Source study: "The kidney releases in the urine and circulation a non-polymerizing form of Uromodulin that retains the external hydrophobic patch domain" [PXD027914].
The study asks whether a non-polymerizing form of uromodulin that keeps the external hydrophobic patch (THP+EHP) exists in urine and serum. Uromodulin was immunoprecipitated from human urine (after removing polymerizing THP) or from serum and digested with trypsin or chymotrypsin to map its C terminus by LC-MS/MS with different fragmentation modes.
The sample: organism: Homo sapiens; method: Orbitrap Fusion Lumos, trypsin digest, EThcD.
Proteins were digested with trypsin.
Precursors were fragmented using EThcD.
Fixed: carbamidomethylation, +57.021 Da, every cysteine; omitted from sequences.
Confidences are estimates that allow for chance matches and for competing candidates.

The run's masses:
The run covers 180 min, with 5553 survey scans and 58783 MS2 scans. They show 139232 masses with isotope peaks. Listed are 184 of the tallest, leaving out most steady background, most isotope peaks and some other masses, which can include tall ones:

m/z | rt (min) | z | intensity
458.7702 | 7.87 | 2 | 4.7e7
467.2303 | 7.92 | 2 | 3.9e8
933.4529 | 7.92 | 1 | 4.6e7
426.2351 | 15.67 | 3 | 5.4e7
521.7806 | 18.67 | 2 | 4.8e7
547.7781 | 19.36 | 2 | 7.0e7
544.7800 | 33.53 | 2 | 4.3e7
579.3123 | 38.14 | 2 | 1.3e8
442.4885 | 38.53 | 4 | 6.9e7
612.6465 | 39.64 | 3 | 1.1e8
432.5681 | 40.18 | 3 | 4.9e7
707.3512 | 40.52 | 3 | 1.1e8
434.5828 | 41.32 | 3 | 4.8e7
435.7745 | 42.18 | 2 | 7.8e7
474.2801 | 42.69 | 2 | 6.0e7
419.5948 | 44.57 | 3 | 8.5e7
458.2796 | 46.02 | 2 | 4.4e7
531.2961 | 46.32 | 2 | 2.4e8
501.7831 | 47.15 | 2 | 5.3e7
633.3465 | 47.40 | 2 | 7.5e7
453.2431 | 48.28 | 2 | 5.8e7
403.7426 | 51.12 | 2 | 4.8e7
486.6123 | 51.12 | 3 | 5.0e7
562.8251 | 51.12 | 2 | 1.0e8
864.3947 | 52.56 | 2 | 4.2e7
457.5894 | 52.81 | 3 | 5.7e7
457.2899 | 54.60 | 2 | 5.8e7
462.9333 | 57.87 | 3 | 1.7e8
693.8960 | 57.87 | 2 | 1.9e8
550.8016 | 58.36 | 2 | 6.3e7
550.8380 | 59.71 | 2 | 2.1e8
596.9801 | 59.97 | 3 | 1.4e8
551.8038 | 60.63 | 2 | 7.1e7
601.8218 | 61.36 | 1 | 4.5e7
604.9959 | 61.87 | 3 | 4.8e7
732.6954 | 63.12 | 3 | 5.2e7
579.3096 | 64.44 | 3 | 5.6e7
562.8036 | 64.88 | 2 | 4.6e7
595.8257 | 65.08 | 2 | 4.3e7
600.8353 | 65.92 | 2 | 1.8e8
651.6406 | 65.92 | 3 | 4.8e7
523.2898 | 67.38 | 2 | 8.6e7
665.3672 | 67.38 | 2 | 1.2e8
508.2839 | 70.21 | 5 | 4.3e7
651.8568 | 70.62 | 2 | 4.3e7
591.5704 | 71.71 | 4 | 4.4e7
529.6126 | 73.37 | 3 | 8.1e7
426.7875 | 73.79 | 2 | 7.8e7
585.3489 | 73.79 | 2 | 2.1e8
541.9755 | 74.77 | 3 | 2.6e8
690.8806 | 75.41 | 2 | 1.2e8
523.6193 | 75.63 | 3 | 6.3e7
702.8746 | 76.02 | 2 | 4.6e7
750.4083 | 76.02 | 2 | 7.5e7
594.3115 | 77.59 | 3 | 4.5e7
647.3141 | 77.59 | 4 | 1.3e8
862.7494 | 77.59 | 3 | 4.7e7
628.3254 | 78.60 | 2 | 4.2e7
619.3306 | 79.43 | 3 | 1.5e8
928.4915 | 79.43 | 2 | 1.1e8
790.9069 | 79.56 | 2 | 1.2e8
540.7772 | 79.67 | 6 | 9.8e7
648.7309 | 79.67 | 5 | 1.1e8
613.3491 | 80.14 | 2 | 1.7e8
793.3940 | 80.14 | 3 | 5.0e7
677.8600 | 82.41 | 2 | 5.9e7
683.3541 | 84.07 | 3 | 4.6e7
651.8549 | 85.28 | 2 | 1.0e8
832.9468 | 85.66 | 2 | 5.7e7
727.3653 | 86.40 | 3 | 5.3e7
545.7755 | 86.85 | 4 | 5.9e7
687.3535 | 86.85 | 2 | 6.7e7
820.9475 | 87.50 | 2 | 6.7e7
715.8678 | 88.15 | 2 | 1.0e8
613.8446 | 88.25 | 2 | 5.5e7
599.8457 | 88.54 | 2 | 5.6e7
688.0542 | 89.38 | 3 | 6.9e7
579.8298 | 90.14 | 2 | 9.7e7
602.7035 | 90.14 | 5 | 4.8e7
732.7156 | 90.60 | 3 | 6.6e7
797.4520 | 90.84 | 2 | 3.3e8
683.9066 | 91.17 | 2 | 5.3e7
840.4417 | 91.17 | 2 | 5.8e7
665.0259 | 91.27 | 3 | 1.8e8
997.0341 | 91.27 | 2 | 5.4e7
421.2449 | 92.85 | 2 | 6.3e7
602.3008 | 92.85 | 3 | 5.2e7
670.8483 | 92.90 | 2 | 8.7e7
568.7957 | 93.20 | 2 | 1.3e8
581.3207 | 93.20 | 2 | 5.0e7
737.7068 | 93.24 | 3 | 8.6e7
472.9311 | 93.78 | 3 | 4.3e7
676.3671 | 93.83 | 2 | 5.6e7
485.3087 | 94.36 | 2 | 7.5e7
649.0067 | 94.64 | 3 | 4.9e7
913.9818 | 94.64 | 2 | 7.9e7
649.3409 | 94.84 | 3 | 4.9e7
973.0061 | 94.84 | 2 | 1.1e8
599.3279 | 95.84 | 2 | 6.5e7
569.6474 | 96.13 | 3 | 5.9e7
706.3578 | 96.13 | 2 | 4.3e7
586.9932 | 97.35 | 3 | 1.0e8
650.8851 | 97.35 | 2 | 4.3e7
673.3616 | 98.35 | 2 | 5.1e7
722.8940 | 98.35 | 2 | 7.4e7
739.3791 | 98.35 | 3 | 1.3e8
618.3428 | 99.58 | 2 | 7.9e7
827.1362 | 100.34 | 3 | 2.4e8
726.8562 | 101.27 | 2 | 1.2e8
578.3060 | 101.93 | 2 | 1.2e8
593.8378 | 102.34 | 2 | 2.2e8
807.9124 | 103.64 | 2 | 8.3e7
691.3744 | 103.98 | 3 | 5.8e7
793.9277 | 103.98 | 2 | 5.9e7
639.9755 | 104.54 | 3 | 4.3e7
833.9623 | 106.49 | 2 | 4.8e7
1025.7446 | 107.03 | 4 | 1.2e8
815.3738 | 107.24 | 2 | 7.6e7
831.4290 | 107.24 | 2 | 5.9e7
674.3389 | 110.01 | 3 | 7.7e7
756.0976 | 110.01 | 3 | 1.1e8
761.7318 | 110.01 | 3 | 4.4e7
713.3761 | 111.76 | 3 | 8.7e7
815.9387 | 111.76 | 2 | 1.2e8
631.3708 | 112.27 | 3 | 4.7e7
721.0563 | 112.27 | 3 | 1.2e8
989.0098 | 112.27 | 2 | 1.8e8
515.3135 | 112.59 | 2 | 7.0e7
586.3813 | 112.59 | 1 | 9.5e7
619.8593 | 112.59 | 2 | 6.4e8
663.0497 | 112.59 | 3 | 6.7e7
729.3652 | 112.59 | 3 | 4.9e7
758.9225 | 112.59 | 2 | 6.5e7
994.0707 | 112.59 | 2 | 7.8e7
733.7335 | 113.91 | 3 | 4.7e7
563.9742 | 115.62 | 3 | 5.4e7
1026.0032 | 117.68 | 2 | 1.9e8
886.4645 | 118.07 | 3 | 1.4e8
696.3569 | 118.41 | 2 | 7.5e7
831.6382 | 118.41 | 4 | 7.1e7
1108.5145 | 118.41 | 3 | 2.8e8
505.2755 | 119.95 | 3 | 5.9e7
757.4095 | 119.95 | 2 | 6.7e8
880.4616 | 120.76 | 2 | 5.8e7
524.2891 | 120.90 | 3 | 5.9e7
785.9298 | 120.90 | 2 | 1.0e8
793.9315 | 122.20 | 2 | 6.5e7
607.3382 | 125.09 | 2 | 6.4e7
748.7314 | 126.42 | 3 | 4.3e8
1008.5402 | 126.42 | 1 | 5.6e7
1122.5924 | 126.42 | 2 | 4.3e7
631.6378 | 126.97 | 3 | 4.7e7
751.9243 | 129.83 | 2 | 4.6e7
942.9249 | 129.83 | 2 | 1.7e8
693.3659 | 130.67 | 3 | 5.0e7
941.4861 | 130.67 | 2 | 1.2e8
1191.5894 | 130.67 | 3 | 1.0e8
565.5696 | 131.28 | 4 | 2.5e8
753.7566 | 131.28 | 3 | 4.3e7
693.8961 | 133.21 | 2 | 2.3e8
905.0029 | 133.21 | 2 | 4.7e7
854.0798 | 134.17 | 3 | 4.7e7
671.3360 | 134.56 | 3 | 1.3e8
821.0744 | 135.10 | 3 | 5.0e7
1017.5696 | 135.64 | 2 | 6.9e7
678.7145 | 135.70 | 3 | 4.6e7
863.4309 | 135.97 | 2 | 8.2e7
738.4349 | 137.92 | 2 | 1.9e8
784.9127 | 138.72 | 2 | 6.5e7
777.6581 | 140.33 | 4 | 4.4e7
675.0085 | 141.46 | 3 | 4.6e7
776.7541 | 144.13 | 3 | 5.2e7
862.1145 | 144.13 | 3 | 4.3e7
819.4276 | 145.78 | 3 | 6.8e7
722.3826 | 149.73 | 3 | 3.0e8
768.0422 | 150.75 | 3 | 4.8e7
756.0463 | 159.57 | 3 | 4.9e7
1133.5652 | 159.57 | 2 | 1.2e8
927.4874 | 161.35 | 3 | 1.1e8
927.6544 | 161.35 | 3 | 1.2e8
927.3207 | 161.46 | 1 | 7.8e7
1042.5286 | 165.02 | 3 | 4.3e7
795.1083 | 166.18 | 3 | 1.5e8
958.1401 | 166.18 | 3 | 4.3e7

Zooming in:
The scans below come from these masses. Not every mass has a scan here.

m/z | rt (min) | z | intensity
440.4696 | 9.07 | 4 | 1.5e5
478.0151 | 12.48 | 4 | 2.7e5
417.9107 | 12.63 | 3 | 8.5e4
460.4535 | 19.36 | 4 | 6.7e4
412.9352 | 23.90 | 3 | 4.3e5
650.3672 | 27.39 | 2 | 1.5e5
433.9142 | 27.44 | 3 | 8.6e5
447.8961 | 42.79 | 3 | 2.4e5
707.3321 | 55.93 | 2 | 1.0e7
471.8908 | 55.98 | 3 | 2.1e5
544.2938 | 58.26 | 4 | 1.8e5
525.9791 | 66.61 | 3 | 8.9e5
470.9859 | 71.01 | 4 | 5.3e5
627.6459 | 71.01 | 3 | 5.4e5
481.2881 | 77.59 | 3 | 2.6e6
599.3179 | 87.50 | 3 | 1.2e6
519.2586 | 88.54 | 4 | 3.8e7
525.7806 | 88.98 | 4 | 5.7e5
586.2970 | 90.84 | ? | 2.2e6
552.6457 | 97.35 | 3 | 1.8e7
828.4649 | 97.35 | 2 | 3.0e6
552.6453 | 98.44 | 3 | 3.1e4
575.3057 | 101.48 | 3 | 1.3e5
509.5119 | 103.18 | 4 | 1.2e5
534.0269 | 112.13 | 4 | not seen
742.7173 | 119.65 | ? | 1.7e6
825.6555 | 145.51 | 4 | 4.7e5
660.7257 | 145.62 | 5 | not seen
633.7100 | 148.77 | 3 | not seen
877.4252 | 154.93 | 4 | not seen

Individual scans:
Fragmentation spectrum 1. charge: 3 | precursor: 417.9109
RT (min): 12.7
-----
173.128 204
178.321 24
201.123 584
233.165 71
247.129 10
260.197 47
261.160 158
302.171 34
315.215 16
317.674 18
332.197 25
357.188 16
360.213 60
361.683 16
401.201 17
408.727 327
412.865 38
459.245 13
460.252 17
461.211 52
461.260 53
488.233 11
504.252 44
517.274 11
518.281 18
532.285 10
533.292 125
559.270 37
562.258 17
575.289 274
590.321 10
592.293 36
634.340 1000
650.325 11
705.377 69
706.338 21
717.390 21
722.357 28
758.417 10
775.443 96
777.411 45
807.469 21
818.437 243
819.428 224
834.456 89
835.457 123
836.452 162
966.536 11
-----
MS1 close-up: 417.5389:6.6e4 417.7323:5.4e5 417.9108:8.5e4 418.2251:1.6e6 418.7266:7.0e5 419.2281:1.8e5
Peak assignments: c8 at 966.536
Peptide call: HQTLLINEKR
Confidence: about even, 60%

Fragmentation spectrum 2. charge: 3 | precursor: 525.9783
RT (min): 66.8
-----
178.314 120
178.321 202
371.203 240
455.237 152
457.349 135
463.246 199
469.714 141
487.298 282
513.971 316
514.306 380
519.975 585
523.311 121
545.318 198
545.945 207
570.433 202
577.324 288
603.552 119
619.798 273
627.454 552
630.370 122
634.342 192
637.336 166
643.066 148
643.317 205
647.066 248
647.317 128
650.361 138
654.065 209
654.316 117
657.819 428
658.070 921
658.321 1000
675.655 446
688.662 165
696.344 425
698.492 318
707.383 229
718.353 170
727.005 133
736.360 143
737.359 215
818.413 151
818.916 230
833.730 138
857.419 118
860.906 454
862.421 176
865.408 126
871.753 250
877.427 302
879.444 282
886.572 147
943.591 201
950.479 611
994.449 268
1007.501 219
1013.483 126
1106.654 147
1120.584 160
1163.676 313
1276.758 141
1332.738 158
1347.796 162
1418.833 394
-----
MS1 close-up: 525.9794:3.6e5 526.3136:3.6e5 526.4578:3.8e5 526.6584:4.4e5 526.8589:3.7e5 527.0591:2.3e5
Peak assignments: y5 at 487.298; y6 +Y at 650.361; y7 +G at 707.383; z6 at 634.342; z9 +STG at 879.444; z10 +A at 950.479; z11 +G at 1007.501; z12 +L at 1120.584; z14 +LV at 1332.738; b11²⁺ at 545.318; b13²⁺ +GL at 630.370; c4 at 457.349; c5 +L at 570.433; c6 +G at 627.454; c7 +A at 698.492; c9 +ST at 886.572; c10 +G at 943.591; c11 +Y at 1106.654; c12 +G at 1163.676; c13 +L at 1276.758; c14 +A at 1347.796; c15 +A at 1418.833; precursor-H2O³⁺ at 519.975
Peptide call: KVLVLGASTGYGLAAR
Confidence: almost certain, 99%

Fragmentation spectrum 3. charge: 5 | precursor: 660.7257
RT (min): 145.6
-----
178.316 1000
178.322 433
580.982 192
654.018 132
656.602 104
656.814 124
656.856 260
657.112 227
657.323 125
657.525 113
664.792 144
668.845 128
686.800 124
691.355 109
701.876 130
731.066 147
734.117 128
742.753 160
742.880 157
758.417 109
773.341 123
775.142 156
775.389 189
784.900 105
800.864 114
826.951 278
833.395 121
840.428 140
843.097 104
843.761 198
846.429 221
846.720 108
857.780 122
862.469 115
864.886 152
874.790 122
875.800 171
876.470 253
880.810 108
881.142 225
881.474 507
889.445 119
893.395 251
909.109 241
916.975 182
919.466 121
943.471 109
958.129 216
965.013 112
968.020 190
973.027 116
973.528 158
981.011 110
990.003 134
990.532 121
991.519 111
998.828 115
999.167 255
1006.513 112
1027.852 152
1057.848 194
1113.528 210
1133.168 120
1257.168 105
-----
Peak assignments: y17²⁺ at 973.027; z6 at 691.355; z8 +DI at 919.466; z12²⁺ at 701.876; z13²⁺ +L at 758.417; z17²⁺ at 965.013; z26³⁺ at 998.828; z27³⁺ +S at 1027.852; c7 at 773.341; c12²⁺ at 686.800; c15²⁺ +QVE at 864.886; c16²⁺ +G at 893.395; c20²⁺ at 1113.528; precursor-NH3⁵⁺ at 657.323; precursor-NH3⁵⁺ 13C at 657.525; y17²⁺ 13C at 973.528; z26³⁺ 13C at 999.167
Peptide call: SDSDITHSPMFHQVEGLLVDRDINFADLK
Confidence: highly likely, 90%

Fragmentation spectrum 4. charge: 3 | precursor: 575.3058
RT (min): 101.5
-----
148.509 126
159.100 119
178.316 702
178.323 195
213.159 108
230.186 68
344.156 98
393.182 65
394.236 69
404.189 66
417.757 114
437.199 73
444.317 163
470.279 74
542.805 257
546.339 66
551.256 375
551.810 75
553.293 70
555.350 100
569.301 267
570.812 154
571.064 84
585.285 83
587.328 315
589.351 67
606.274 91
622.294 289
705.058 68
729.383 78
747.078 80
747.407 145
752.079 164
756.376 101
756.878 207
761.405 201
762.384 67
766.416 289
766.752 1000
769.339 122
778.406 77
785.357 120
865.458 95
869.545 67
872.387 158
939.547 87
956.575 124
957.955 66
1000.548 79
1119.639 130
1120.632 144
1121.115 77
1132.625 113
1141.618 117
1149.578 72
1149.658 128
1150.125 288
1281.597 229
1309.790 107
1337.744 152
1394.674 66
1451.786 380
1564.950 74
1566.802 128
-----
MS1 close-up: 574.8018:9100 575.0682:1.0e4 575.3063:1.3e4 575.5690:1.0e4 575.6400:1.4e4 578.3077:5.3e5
Peak assignments: y3 +NDR at 404.189; y4 +F at 551.256; y5 +A at 622.294; y6 +Y at 785.357; y6²⁺ at 393.182; y7 +S at 872.387; y10²⁺ +PTV at 585.285; y13²⁺ +TLQ at 756.376; z1 +R at 159.100; z5 at 606.274; z6 +Y at 769.339; z11 at 1281.597; z12 +L at 1394.674; b2 +VI at 213.159; b5 +TLQ at 555.350; b9 at 939.547; c2 +VI at 230.186; c4 +TL at 444.317; c8 at 869.545; c9 +S at 956.575; c10 +Y at 1119.639; c12 +AF at 1337.744; c13 +N at 1451.786; c14 +D at 1566.802; precursor-H2O³⁺ at 569.301
Peptide call: VITLQPTVSYAFNDR
Confidence: almost certain, 99%

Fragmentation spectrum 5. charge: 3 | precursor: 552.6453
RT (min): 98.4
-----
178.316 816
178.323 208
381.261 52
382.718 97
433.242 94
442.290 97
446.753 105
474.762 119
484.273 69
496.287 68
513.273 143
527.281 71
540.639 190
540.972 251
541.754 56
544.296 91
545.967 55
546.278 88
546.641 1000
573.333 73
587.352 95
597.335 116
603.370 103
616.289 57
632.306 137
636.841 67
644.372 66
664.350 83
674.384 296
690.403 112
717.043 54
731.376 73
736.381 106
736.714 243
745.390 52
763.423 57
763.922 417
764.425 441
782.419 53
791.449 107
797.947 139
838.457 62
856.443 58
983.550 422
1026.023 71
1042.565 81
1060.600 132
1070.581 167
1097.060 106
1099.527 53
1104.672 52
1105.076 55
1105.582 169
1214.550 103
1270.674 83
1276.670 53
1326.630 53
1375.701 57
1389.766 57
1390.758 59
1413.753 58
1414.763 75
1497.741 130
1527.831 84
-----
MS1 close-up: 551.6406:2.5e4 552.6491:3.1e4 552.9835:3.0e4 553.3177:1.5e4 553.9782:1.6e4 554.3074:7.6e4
Peak assignments: y5 at 603.370; y6 +S at 690.403; y7 +T at 791.449; y8²⁺ +T at 446.753; z5 at 587.352; z6 +S at 674.384; z10 at 1060.600; z12 +DT at 1276.670; z13 +L at 1389.766; b7 at 764.425; b7²⁺ at 382.718; b8²⁺ +T at 433.242; b10²⁺ +TS at 527.281; c3 +LHL at 381.261; c4 +D at 496.287; c5 +T at 597.335; c9 at 983.550; c10 +S at 1070.581; c13 +LET at 1413.753; c14²⁺ +L at 763.922; z13+H at 1390.758; z14+H at 1527.831; b9-H2O²⁺ at 474.762; precursor-H2O³⁺ at 546.641; c13 13C at 1414.763
Peptide call: LHLDTLATTSLETLK
Confidence: almost certain, 99%

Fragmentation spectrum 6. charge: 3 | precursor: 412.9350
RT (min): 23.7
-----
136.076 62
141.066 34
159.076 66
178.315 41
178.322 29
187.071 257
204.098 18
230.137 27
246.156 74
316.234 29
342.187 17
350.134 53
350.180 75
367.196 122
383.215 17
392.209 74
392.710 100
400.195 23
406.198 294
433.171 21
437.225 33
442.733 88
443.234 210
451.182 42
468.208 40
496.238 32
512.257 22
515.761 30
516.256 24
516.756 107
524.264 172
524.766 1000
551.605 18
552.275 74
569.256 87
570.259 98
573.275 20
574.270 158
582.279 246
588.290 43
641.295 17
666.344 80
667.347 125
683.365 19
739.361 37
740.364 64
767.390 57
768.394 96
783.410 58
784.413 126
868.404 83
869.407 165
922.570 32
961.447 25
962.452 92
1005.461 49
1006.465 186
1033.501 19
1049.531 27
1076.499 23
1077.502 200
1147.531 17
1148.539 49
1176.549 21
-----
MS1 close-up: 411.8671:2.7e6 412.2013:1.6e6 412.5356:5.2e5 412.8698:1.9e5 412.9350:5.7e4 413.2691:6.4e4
Peak assignments: z8 at 922.570; c3 +KGI at 316.234
Peptide call: KGIRPQVAVLR
Confidence: about even, 60%

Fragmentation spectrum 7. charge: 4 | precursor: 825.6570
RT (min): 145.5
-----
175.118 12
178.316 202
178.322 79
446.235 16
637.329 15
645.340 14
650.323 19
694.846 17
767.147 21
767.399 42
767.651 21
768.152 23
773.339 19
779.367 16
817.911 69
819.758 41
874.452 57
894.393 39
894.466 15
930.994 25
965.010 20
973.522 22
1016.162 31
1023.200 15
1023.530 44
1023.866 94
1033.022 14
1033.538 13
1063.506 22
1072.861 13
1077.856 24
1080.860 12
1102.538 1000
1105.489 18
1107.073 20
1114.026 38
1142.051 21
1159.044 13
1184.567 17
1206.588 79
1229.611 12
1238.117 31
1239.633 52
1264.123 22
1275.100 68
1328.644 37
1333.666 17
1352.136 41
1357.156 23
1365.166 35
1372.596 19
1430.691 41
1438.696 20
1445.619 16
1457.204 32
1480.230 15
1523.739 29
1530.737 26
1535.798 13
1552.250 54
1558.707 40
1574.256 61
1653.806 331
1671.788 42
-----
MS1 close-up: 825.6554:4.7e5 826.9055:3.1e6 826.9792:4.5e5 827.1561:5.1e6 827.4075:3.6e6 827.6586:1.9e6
Peak assignments: y10 at 1206.588; y21³⁺ at 819.758; y23³⁺ +HS at 894.466; z11²⁺ at 645.340; z17²⁺ at 965.010; z18²⁺ +H at 1033.538; z19²⁺ +F at 1107.073; c7 at 773.339; c12 at 1372.596; y18-NH3²⁺ at 1033.022; y22-NH3²⁺ at 1264.123
Peptide call: SDSDITHSPMFHQVEGLLVDRDINFADLK
Confidence: highly likely, 90%

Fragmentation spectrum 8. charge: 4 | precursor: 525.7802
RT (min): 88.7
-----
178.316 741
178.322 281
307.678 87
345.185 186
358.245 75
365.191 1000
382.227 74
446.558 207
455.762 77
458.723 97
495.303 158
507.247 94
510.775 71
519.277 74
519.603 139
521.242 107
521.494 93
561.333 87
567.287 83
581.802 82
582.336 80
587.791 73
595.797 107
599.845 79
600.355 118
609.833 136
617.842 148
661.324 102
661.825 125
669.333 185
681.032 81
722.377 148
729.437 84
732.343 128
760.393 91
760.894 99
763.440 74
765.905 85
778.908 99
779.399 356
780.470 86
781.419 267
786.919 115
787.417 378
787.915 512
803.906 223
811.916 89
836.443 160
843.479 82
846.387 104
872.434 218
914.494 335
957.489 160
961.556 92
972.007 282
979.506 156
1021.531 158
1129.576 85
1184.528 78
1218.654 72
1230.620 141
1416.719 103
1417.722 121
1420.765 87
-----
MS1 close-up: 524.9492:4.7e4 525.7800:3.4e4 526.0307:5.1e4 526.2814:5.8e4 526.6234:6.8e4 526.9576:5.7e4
Peak assignments: y10²⁺ at 567.287; y11²⁺ +G at 595.797; y12²⁺ +F at 669.333; y12³⁺ at 446.558; y15²⁺ +SVV at 811.916; z5²⁺ at 307.678; z6²⁺ +D at 365.191; z11²⁺ at 587.791; z12²⁺ +F at 661.324; z14²⁺ +VV at 760.393; z15²⁺ +S at 803.906; z16²⁺ +H at 872.434; z18²⁺ +AV at 957.489; b8 at 763.440; b8²⁺ at 382.227; b9²⁺ +F at 455.762; c4 at 358.245; c5 +H at 495.303; c6 +S at 582.336; c8 +VV at 780.470; c17²⁺ at 836.443; c18²⁺ +R at 914.494; c19²⁺ +D at 972.007; z12²⁺ 13C at 661.825; z14²⁺ 13C at 760.894
Peptide call: IGAVHSVVFGGFSPDALRDR
Confidence: almost certain, 99%

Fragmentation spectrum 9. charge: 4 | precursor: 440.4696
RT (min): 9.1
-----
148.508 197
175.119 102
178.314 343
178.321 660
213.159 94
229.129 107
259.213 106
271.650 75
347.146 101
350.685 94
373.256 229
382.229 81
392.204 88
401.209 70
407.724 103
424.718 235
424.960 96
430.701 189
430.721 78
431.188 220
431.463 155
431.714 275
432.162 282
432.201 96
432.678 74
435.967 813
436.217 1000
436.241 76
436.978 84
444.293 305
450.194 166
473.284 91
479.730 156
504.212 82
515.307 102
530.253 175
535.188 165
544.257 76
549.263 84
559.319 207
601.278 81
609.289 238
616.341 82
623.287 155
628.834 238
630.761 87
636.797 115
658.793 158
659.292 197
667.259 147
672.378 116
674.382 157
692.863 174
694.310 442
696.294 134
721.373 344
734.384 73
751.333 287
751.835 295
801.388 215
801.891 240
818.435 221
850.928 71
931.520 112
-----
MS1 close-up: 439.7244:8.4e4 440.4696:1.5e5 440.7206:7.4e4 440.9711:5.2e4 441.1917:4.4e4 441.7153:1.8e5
Peak assignments: y1 +R at 175.119; y8²⁺ at 479.730; y9²⁺ +T at 530.253; y11²⁺ +GT at 609.289; y15³⁺ at 549.263; z4 at 504.212; z11²⁺ at 601.278; z12²⁺ +D at 658.793; z13²⁺ +A at 694.310; z14²⁺ +N at 751.333; b5²⁺ at 271.650; b7²⁺ +GT at 350.685; b8²⁺ +T at 401.209; c2 +IK at 259.213; c3 +N at 373.256; c4 +A at 444.293; c5 +D at 559.319; c6 +G at 616.341; c8 +TT at 818.435; c9 +L at 931.520; c12²⁺ +STH at 628.834; c13²⁺ +Q at 692.863; c14²⁺ +G at 721.373; c15²⁺ +C at 801.388; b8-H2O²⁺ at 392.204; precursor-H2O⁴⁺ at 435.967; precursor-H2O⁴⁺ 13C at 436.217; z12²⁺ 13C at 659.292; z14²⁺ 13C at 751.835; c15²⁺ 13C at 801.891
Peptide call: IKNADGTTLSTHQGCR
Confidence: almost certain, 99%

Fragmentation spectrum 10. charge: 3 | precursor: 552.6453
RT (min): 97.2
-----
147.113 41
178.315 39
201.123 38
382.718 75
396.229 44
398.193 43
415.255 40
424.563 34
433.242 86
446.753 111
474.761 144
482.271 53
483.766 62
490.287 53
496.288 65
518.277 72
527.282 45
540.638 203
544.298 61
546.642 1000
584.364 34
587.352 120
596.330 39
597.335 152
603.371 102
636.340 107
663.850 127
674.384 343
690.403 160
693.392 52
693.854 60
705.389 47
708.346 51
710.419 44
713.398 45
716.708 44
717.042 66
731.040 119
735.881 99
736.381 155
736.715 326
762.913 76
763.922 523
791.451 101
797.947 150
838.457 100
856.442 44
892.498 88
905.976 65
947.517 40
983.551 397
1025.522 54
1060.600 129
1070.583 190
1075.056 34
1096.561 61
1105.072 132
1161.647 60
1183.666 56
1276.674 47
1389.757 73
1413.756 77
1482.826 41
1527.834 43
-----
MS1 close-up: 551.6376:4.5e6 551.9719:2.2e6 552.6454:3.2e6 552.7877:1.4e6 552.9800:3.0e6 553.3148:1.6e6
Same precursor as scan 5. Recurring here: that scan's y6, y7, y8²⁺, z5, z6, z10, z12 and z13.
Peak assignments: y1 +K at 147.113; y4 +ETL at 490.287; y5 +L at 603.371; y6 +S at 690.403; y7 +T at 791.451; y7²⁺ at 396.229; y8 +T at 892.498; y8²⁺ at 446.753; y9²⁺ +A at 482.271; z5 at 587.352; z6 +S at 674.384; z9 +ATT at 947.517; z10 +L at 1060.600; z11 +T at 1161.647; z12 +D at 1276.674; z13 +L at 1389.757; b6 at 693.392; b7²⁺ +A at 382.718; b8²⁺ +T at 433.242; b9²⁺ +T at 483.766; b10²⁺ +S at 527.282; c4 at 496.288; c5 +T at 597.335; c6 +L at 710.419; c9 +ATT at 983.551; c10 +S at 1070.583; c11 +L at 1183.666; c13 +ET at 1413.756; c14²⁺ +L at 763.922; y14-H2O²⁺ at 762.913; z14+H at 1527.834; b9-H2O²⁺ at 474.761; b10-H2O²⁺ at 518.277; c5-H at 596.330; precursor-H2O³⁺ at 546.642; int. SL at 201.123
Peptide call: LHLDTLATTSLETLK
Confidence: almost certain, 99%

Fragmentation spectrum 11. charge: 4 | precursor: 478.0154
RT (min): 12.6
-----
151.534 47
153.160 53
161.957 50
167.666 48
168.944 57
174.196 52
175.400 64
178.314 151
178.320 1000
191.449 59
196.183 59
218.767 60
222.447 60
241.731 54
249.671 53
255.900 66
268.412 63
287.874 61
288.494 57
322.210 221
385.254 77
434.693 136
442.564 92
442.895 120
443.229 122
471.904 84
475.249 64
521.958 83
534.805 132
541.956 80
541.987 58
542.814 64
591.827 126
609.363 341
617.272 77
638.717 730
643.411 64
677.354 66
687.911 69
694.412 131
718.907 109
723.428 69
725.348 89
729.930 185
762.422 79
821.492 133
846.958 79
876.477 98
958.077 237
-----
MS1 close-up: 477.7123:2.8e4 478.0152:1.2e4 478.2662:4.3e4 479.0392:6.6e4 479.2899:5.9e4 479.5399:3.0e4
Peak assignments: y9²⁺ at 542.814; z9²⁺ at 534.805; z10²⁺ +N at 591.827; z13³⁺ +QRP at 521.958; z14²⁺ +E at 846.958; c4 at 475.249; c12²⁺ at 718.907; c13²⁺ +S at 762.422; c15²⁺ +DL at 876.477
Peptide call: SLEQRPNKRPVNSDLR
Confidence: highly likely, 90%

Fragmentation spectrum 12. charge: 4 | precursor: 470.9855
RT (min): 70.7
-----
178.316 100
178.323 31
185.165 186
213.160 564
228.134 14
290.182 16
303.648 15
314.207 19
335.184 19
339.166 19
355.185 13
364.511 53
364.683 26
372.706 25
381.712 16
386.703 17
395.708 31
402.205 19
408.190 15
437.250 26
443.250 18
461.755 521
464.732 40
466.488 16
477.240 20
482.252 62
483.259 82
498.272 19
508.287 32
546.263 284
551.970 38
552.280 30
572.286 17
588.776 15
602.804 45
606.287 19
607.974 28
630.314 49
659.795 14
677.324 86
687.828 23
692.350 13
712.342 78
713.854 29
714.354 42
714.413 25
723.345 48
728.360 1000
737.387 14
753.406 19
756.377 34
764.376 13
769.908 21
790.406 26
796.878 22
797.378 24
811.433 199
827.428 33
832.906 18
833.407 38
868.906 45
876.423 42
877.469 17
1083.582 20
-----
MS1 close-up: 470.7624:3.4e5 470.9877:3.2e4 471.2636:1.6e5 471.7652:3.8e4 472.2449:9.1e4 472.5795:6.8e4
Peak assignments: y7²⁺ at 408.190; y8²⁺ +L at 464.732; y9²⁺ +Y at 546.263; y9³⁺ at 364.511; y10²⁺ +I at 602.804; y10³⁺ at 402.205; y15²⁺ at 833.407; z3 +HSK at 355.185; z11²⁺ at 630.314; z12²⁺ +D at 687.828; z13²⁺ +A at 723.345; z14²⁺ +F at 796.878; z16²⁺ +SG at 868.906; b6 at 606.287; b6²⁺ at 303.648; b7 +A at 677.324; b7²⁺ at 339.166; b8 +I at 790.406; b8²⁺ at 395.708; b9²⁺ +Y at 477.240; c3 +KSG at 290.182; c4 +F at 437.250; c5 +A at 508.287; c10 at 1083.582; c13²⁺ +DPM at 713.854; c14²⁺ +T at 764.376; c15²⁺ +H at 832.906; c16²⁺ +S at 876.423; b8-H2O²⁺ at 386.703; c13²⁺ 13C at 714.354; z14²⁺ 13C at 797.378
Peptide call: KSGFADAIYLDPMTHSK
Confidence: almost certain, 99%

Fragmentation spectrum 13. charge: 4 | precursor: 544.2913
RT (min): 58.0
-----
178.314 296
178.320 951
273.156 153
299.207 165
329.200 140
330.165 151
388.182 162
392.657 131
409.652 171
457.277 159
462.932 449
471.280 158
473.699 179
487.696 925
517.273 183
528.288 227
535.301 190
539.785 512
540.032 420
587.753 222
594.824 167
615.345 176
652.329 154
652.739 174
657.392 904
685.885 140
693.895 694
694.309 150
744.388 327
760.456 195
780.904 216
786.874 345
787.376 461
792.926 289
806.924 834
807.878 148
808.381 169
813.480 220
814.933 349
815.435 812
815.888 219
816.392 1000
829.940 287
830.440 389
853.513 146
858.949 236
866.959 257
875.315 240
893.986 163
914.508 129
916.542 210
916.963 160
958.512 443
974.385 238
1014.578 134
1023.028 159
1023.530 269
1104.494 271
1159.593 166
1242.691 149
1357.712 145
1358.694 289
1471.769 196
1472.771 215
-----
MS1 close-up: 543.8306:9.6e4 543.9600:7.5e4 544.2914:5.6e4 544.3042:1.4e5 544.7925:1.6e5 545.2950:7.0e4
Peak assignments: y15²⁺ at 866.959; z4 at 517.273; z10²⁺ at 594.824; z11²⁺ +D at 652.329; z13²⁺ +EK at 780.904; z14²⁺ +V at 830.440; z15²⁺ +G at 858.949; c6 at 615.345; c7 +E at 744.388; c15²⁺ at 829.940; c16²⁺ +K at 893.986; c17²⁺ +E at 958.512; c18²⁺ +E at 1023.028; a3 at 299.207; precursor-H2O⁴⁺ at 539.785; precursor-NH3⁴⁺ at 540.032; c18²⁺ 13C at 1023.530
Peptide call: QVVDGVEKDVPVQTFKEEK
Confidence: almost certain, 99%

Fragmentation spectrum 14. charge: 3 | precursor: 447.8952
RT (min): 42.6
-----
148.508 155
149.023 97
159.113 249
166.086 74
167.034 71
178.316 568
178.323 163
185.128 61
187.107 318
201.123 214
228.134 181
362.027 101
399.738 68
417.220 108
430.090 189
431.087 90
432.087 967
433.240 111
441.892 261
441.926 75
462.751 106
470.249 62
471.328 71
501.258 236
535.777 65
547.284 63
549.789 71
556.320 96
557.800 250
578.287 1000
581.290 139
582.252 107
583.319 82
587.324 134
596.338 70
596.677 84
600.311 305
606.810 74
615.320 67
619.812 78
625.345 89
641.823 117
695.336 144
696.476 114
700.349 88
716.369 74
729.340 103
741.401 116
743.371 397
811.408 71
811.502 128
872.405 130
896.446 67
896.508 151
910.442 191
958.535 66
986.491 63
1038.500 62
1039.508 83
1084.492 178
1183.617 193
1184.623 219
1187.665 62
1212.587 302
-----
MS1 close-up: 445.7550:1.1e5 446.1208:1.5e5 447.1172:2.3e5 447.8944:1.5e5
Peak assignments: y9²⁺ at 578.287; z5 at 600.311; z7 +YF at 910.442; z8 +Q at 1038.500; z10²⁺ +VT at 619.812; b2 +SV at 187.107; c4 at 433.240; c6 +YF at 743.371; c9 +DPE at 1084.492; c10 +K at 1212.587; z8+H at 1039.508; a2 at 159.113; precursor-H2O³⁺ at 441.892
Peptide call: SVTQYFDPEKK
Confidence: almost certain, 99%

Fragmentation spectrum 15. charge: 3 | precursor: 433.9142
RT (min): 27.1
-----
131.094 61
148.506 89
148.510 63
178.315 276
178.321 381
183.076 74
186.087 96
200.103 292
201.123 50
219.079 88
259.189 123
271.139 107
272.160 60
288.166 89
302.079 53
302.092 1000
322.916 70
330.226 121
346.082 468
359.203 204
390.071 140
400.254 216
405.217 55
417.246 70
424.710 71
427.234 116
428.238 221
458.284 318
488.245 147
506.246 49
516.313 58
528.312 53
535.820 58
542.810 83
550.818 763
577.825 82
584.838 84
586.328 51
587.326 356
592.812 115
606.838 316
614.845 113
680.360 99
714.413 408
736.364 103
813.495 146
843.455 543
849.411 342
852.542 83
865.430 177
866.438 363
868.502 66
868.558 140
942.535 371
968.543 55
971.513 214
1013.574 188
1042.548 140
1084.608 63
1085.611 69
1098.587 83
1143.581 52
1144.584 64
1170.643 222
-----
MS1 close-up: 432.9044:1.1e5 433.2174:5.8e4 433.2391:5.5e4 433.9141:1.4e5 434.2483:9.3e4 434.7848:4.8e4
Peak assignments: y10²⁺ at 550.818; y11²⁺ +Q at 614.845; z1 +K at 131.094; z2 +K at 259.189; z3 +A at 330.226; z4 +Q at 458.284; z5 +E at 587.326; z7 +II at 813.495; z8 +E at 942.535; z9 +A at 1013.574; z10 +A at 1084.608; z10²⁺ at 542.810; z11²⁺ +Q at 606.838; b2 +AQ at 200.103; b3 +A at 271.139; c3 +AQA at 288.166; c4 +A at 359.203; c5 +E at 488.245; c7 +II at 714.413; c8 +E at 843.455; c9 +Q at 971.513; c10 +A at 1042.548; c11 +K at 1170.643; z10+H at 1085.611; b2-NH3 at 183.076; b7-NH3 at 680.360; precursor-NH3³⁺ at 428.238
Peptide call: AQAAEIIEQAKK
Confidence: almost certain, 99%

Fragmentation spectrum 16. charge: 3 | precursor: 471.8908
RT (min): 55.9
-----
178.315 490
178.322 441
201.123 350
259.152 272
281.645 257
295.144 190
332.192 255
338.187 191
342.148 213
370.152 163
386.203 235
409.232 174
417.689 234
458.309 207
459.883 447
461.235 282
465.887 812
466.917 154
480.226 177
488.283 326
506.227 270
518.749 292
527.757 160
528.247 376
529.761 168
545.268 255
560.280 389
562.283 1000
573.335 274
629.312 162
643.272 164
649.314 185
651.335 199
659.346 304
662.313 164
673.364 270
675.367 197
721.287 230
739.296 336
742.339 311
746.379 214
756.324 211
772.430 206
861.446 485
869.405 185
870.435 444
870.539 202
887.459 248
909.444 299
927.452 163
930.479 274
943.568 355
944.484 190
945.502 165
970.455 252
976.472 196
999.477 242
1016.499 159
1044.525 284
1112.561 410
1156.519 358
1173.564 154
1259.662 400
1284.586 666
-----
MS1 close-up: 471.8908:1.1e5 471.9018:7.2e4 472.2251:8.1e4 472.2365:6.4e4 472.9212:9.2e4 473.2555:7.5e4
Peak assignments: y3 +GQK at 332.192; y4 +E at 461.235; y5 +T at 562.283; y5²⁺ at 281.645; y6 +L at 675.367; y6²⁺ at 338.187; y9²⁺ +EYS at 527.757; z2 +QK at 259.152; z6 at 659.346; z7 +S at 746.379; z8 +Y at 909.444; b6 at 739.296; c4 at 506.227; c6 +YS at 756.324; c7 +L at 869.405; c8 +T at 970.455; c10 +EG at 1156.519; c11 +Q at 1284.586; y9-H2O²⁺ at 518.749; b3-H2O at 342.148; b6-H2O at 721.287; precursor-H2O³⁺ at 465.887
Peptide call: EMVEYSLTEGQK
Confidence: almost certain, 99%

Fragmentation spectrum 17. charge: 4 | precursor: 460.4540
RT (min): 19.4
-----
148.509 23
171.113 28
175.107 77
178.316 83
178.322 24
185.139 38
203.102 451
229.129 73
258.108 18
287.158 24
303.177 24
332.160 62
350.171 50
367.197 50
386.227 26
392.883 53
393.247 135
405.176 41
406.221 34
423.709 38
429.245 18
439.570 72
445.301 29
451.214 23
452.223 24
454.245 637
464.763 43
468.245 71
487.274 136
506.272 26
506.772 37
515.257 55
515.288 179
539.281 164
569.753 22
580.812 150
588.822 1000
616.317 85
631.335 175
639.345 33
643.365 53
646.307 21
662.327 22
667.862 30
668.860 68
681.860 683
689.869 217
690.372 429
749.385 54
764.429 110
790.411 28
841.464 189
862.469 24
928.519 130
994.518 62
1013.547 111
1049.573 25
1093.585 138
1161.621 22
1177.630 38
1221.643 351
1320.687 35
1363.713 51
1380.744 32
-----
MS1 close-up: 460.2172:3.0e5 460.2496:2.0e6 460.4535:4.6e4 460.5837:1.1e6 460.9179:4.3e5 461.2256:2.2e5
Peak assignments: y6 at 646.307; z10²⁺ at 569.753; y2-NH3 at 229.129
Peptide call: LDHMMGNEHQGEVDRA
Confidence: about even, 60%
Probable co-eluting peptide: AGEFPDGAR [z=2] - b3 at 258.108; y3 at 303.177; b4 at 405.176; y5 at 515.257; y6 at 662.327

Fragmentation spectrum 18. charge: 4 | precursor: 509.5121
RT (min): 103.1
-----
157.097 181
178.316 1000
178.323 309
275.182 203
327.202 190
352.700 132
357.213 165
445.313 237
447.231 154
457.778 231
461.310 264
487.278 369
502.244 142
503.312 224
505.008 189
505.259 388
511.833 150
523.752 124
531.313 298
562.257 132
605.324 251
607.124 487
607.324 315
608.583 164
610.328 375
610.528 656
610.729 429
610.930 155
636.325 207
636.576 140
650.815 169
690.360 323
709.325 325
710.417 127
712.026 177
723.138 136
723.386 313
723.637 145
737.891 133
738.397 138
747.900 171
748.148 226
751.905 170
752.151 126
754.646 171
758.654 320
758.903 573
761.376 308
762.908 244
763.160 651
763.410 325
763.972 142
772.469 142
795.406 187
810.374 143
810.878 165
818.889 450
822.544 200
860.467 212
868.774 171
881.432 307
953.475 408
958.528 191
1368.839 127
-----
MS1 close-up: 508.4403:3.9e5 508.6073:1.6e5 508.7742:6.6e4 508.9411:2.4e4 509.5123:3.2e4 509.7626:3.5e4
Peak assignments: y5 at 531.313; z14²⁺ at 737.891; z15²⁺ +D at 795.406; z17²⁺ +DG at 881.432; b12²⁺ at 650.815; b14³⁺ +GF at 502.244; b15²⁺ +D at 810.374; c2 +TR at 275.182; c4 +DG at 447.231; c5 +D at 562.257; c6 +F at 709.325; c9²⁺ +SLH at 523.752; c14²⁺ at 761.376; c15²⁺ +D at 818.889; c18²⁺ +LVG at 953.475; precursor-H2O⁴⁺ at 505.008; precursor-NH3⁴⁺ at 505.259; z14²⁺ 13C at 738.397; b15²⁺ 13C at 810.878
Peptide call: TRDGDFSLHGLTGFDLVGK
Confidence: almost certain, 99%

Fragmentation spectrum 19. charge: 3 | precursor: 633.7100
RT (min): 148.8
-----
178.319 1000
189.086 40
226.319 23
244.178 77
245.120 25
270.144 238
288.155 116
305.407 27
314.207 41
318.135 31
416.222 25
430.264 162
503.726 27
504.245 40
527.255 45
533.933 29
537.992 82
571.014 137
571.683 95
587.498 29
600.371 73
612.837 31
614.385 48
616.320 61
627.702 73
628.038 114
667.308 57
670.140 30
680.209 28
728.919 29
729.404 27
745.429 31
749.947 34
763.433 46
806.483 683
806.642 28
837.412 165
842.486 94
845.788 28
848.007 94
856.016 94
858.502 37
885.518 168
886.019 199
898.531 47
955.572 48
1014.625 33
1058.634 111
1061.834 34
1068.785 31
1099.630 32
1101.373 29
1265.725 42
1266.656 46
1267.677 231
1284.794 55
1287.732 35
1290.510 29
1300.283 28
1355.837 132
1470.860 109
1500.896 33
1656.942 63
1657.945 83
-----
Peak assignments: y6 at 745.429; y7 +L at 858.502; y14²⁺ at 806.483; y14³⁺ at 537.992; y15²⁺ +V at 856.016; y15³⁺ at 571.014; z2 +LK at 244.178; z5 +ADW at 616.320; z6 +L at 729.404; z7 +L at 842.486; z8 +L at 955.572; z13²⁺ at 749.947; z15²⁺ +VP at 848.007; z16²⁺ +T at 898.531; b2 +ST at 189.086; b3 +V at 288.155; c6 at 614.385; c10 at 1058.634; c12 +LL at 1284.794; c13 +A at 1355.837; c14 +D at 1470.860; c15 +W at 1656.942; c16²⁺ +L at 885.518; b3-H2O at 270.144; precursor-H2O³⁺ at 627.702; precursor-H2O³⁺ 13C at 628.038; c16²⁺ 13C at 886.019; c15 13C at 1657.945
Peptide call: STVPVIHPPLLLADWLK
Confidence: almost certain, 99%

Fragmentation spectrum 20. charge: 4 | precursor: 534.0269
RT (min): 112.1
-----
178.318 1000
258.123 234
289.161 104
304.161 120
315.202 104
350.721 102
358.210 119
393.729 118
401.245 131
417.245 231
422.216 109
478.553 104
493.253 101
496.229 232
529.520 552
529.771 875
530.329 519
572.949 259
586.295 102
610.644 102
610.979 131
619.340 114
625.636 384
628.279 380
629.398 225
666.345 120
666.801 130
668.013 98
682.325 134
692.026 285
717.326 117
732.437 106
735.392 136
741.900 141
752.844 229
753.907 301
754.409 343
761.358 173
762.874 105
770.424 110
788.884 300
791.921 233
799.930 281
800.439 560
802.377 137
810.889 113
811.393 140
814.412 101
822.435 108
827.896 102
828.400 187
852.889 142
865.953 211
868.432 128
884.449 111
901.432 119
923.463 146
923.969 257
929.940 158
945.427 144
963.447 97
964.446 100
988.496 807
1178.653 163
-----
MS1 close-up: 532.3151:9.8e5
Peak assignments: y2 +ER at 304.161; y3 +I at 417.245; y4 +I at 530.329; y5 +V at 629.398; y5²⁺ at 315.202; y6²⁺ +A at 350.721; y7²⁺ +T at 401.245; z14²⁺ at 753.907; z15²⁺ +H at 822.435; z16²⁺ +S at 865.953; z17²⁺ +D at 923.463; z18³⁺ +R at 668.013; b12²⁺ at 666.801; b13²⁺ +T at 717.326; b13³⁺ at 478.553; b14²⁺ +A at 752.844; b15²⁺ +V at 802.377; b16³⁺ +I at 572.949; b17³⁺ +I at 610.644; c2 +DR at 289.161; c5 +DSH at 628.279; c14²⁺ at 761.358; c15²⁺ +V at 810.889; c17²⁺ +II at 923.969; c18²⁺ +E at 988.496; precursor-H2O⁴⁺ at 529.520; precursor-NH3⁴⁺ at 529.771; int. RDSH at 496.229; b17³⁺ 13C at 610.979; z14²⁺ 13C at 754.409; c15²⁺ 13C at 811.393
Peptide call: DRDSHFIFGDAATAVIIER
Confidence: about even, 45%
Could also be: DRDSHFIFGDAATAVILER [about even, 45%]

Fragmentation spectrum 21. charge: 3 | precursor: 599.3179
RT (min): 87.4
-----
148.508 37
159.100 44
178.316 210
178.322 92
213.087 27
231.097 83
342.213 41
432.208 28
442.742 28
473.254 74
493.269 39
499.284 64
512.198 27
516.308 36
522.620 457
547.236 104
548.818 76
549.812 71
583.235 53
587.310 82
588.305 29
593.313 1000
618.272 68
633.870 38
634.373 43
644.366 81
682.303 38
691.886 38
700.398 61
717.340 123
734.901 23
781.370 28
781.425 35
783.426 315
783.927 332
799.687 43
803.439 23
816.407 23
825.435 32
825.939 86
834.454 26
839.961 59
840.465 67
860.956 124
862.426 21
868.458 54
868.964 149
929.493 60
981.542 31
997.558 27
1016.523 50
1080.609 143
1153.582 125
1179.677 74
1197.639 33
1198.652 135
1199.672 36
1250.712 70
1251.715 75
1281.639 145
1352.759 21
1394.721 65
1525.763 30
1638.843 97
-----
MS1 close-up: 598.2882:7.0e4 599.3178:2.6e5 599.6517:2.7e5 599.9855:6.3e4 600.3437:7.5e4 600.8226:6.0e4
Peak assignments: y7²⁺ at 442.742; y8 +I at 997.558; y8²⁺ at 499.284; y9²⁺ +V at 548.818; y11²⁺ +AV at 633.870; y13²⁺ +SD at 734.901; y14²⁺ +P at 783.426; y14³⁺ at 522.620; z1 +R at 159.100; z4 +LML at 516.308; z5 +Q at 644.366; z6 +H at 781.425; z7 +S at 868.458; z8 +I at 981.542; z9 +V at 1080.609; z10 +V at 1179.677; z11 +A at 1250.712; z15²⁺ at 825.939; b2 +ET at 231.097; c4 at 432.208; c5 +D at 547.236; c6 +A at 618.272; c7 +V at 717.340; c8 +V at 816.407; c9 +I at 929.493; c10 +S at 1016.523; c11 +H at 1153.582; c12 +Q at 1281.639; c13 +L at 1394.721; c14 +M at 1525.763; c15 +L at 1638.843; y15-NH3²⁺ at 825.435; z11+H at 1251.715; b2-H2O at 213.087; b5-H2O at 512.198; b6-H2O at 583.235; b7-H2O at 682.303; b8-H2O at 781.370; precursor-H2O³⁺ at 593.313; y11²⁺ 13C at 634.373; y14²⁺ 13C at 783.927
Peptide call: ETPSDAVVISHQLMLR
Confidence: almost certain, 99%

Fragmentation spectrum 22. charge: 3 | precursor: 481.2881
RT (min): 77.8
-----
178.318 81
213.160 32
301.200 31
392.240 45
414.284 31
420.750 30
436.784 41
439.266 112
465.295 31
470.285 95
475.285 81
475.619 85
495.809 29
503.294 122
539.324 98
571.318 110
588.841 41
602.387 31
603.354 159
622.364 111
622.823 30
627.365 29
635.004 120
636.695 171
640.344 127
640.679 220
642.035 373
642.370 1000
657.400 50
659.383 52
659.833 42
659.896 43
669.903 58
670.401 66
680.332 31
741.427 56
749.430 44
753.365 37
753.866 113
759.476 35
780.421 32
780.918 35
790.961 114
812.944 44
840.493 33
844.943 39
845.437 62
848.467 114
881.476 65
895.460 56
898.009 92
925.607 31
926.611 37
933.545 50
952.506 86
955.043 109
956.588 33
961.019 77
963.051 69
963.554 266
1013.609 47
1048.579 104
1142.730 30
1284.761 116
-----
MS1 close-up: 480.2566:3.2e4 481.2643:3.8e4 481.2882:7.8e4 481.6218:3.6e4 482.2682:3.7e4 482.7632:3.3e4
Peak assignments: y5 at 503.294; y7 +GV at 659.383; z13²⁺ at 669.903; b7²⁺ at 392.240; b8 +G at 840.493; b8²⁺ at 420.750; b9²⁺ +V at 470.285; c9 at 956.588; c10 +G at 1013.609; c13 +TLG at 1284.761; precursor-H2O³⁺ at 475.285; precursor-H2O³⁺ 13C at 475.619; z13²⁺ 13C at 670.401
Peptide call: SRAELLLGVGTLGR
Confidence: highly likely, 90%

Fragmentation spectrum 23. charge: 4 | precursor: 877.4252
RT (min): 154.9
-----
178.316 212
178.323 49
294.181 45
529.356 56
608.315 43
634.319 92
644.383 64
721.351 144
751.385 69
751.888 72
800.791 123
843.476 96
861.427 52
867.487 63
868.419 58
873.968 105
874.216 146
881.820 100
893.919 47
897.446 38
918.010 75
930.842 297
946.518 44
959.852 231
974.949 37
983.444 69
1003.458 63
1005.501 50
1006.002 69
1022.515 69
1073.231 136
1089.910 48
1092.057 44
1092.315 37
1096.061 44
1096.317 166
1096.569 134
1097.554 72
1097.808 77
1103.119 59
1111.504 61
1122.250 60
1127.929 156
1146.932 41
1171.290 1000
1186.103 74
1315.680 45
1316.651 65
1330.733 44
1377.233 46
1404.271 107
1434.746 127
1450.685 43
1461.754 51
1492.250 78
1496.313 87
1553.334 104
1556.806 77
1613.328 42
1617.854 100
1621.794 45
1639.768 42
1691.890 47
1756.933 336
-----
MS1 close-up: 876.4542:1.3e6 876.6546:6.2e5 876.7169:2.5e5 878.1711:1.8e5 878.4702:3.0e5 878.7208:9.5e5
Peak assignments: y18²⁺ at 974.949; y19²⁺ +G at 1003.458; z28²⁺ at 1450.685; b14²⁺ at 751.385; b16²⁺ +GY at 861.427; c5 at 608.315; c19²⁺ at 1005.501; b14²⁺ 13C at 751.888; c19²⁺ 13C at 1006.002
Peptide call: GRTFEDVLAEAQALGYAEADPTFDVEGIDAAHK
Confidence: about even, 60%

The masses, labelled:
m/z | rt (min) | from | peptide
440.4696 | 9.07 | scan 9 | IKNADGTTLSTHQGCR
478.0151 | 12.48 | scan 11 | SLEQRPNKRPVNSDLR
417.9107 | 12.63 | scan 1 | HQTLLINEKR (uncertain)
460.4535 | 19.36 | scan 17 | LDHMMGNEHQGEVDRA (uncertain)
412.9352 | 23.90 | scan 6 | KGIRPQVAVLR (uncertain)
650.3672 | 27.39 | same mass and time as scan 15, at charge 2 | AQAAEIIEQAKK
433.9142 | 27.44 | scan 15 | AQAAEIIEQAKK
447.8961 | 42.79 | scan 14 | SVTQYFDPEKK
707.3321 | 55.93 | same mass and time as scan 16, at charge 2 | EMVEYSLTEGQK
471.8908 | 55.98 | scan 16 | EMVEYSLTEGQK
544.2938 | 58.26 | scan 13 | QVVDGVEKDVPVQTFKEEK
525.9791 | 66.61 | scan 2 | KVLVLGASTGYGLAAR
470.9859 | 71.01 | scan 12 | KSGFADAIYLDPMTHSK
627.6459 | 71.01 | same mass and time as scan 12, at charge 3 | KSGFADAIYLDPMTHSK
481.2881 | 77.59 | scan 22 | SRAELLLGVGTLGR
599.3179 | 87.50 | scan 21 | ETPSDAVVISHQLMLR
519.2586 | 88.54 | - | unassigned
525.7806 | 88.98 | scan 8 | IGAVHSVVFGGFSPDALRDR
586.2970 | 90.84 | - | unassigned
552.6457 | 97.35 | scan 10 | LHLDTLATTSLETLK
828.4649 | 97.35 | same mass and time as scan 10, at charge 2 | LHLDTLATTSLETLK
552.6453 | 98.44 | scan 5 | LHLDTLATTSLETLK
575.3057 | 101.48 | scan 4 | VITLQPTVSYAFNDR
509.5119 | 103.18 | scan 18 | TRDGDFSLHGLTGFDLVGK
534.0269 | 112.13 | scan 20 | DRDSHFIFGDAATAVIIER (I or L uncertain)
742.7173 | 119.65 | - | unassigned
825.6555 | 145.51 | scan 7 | SDSDITHSPMFHQVEGLLVDRDINFADLK
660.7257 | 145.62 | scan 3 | SDSDITHSPMFHQVEGLLVDRDINFADLK
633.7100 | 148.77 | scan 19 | STVPVIHPPLLLADWLK
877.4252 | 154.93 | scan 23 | GRTFEDVLAEAQALGYAEADPTFDVEGIDAAHK (uncertain)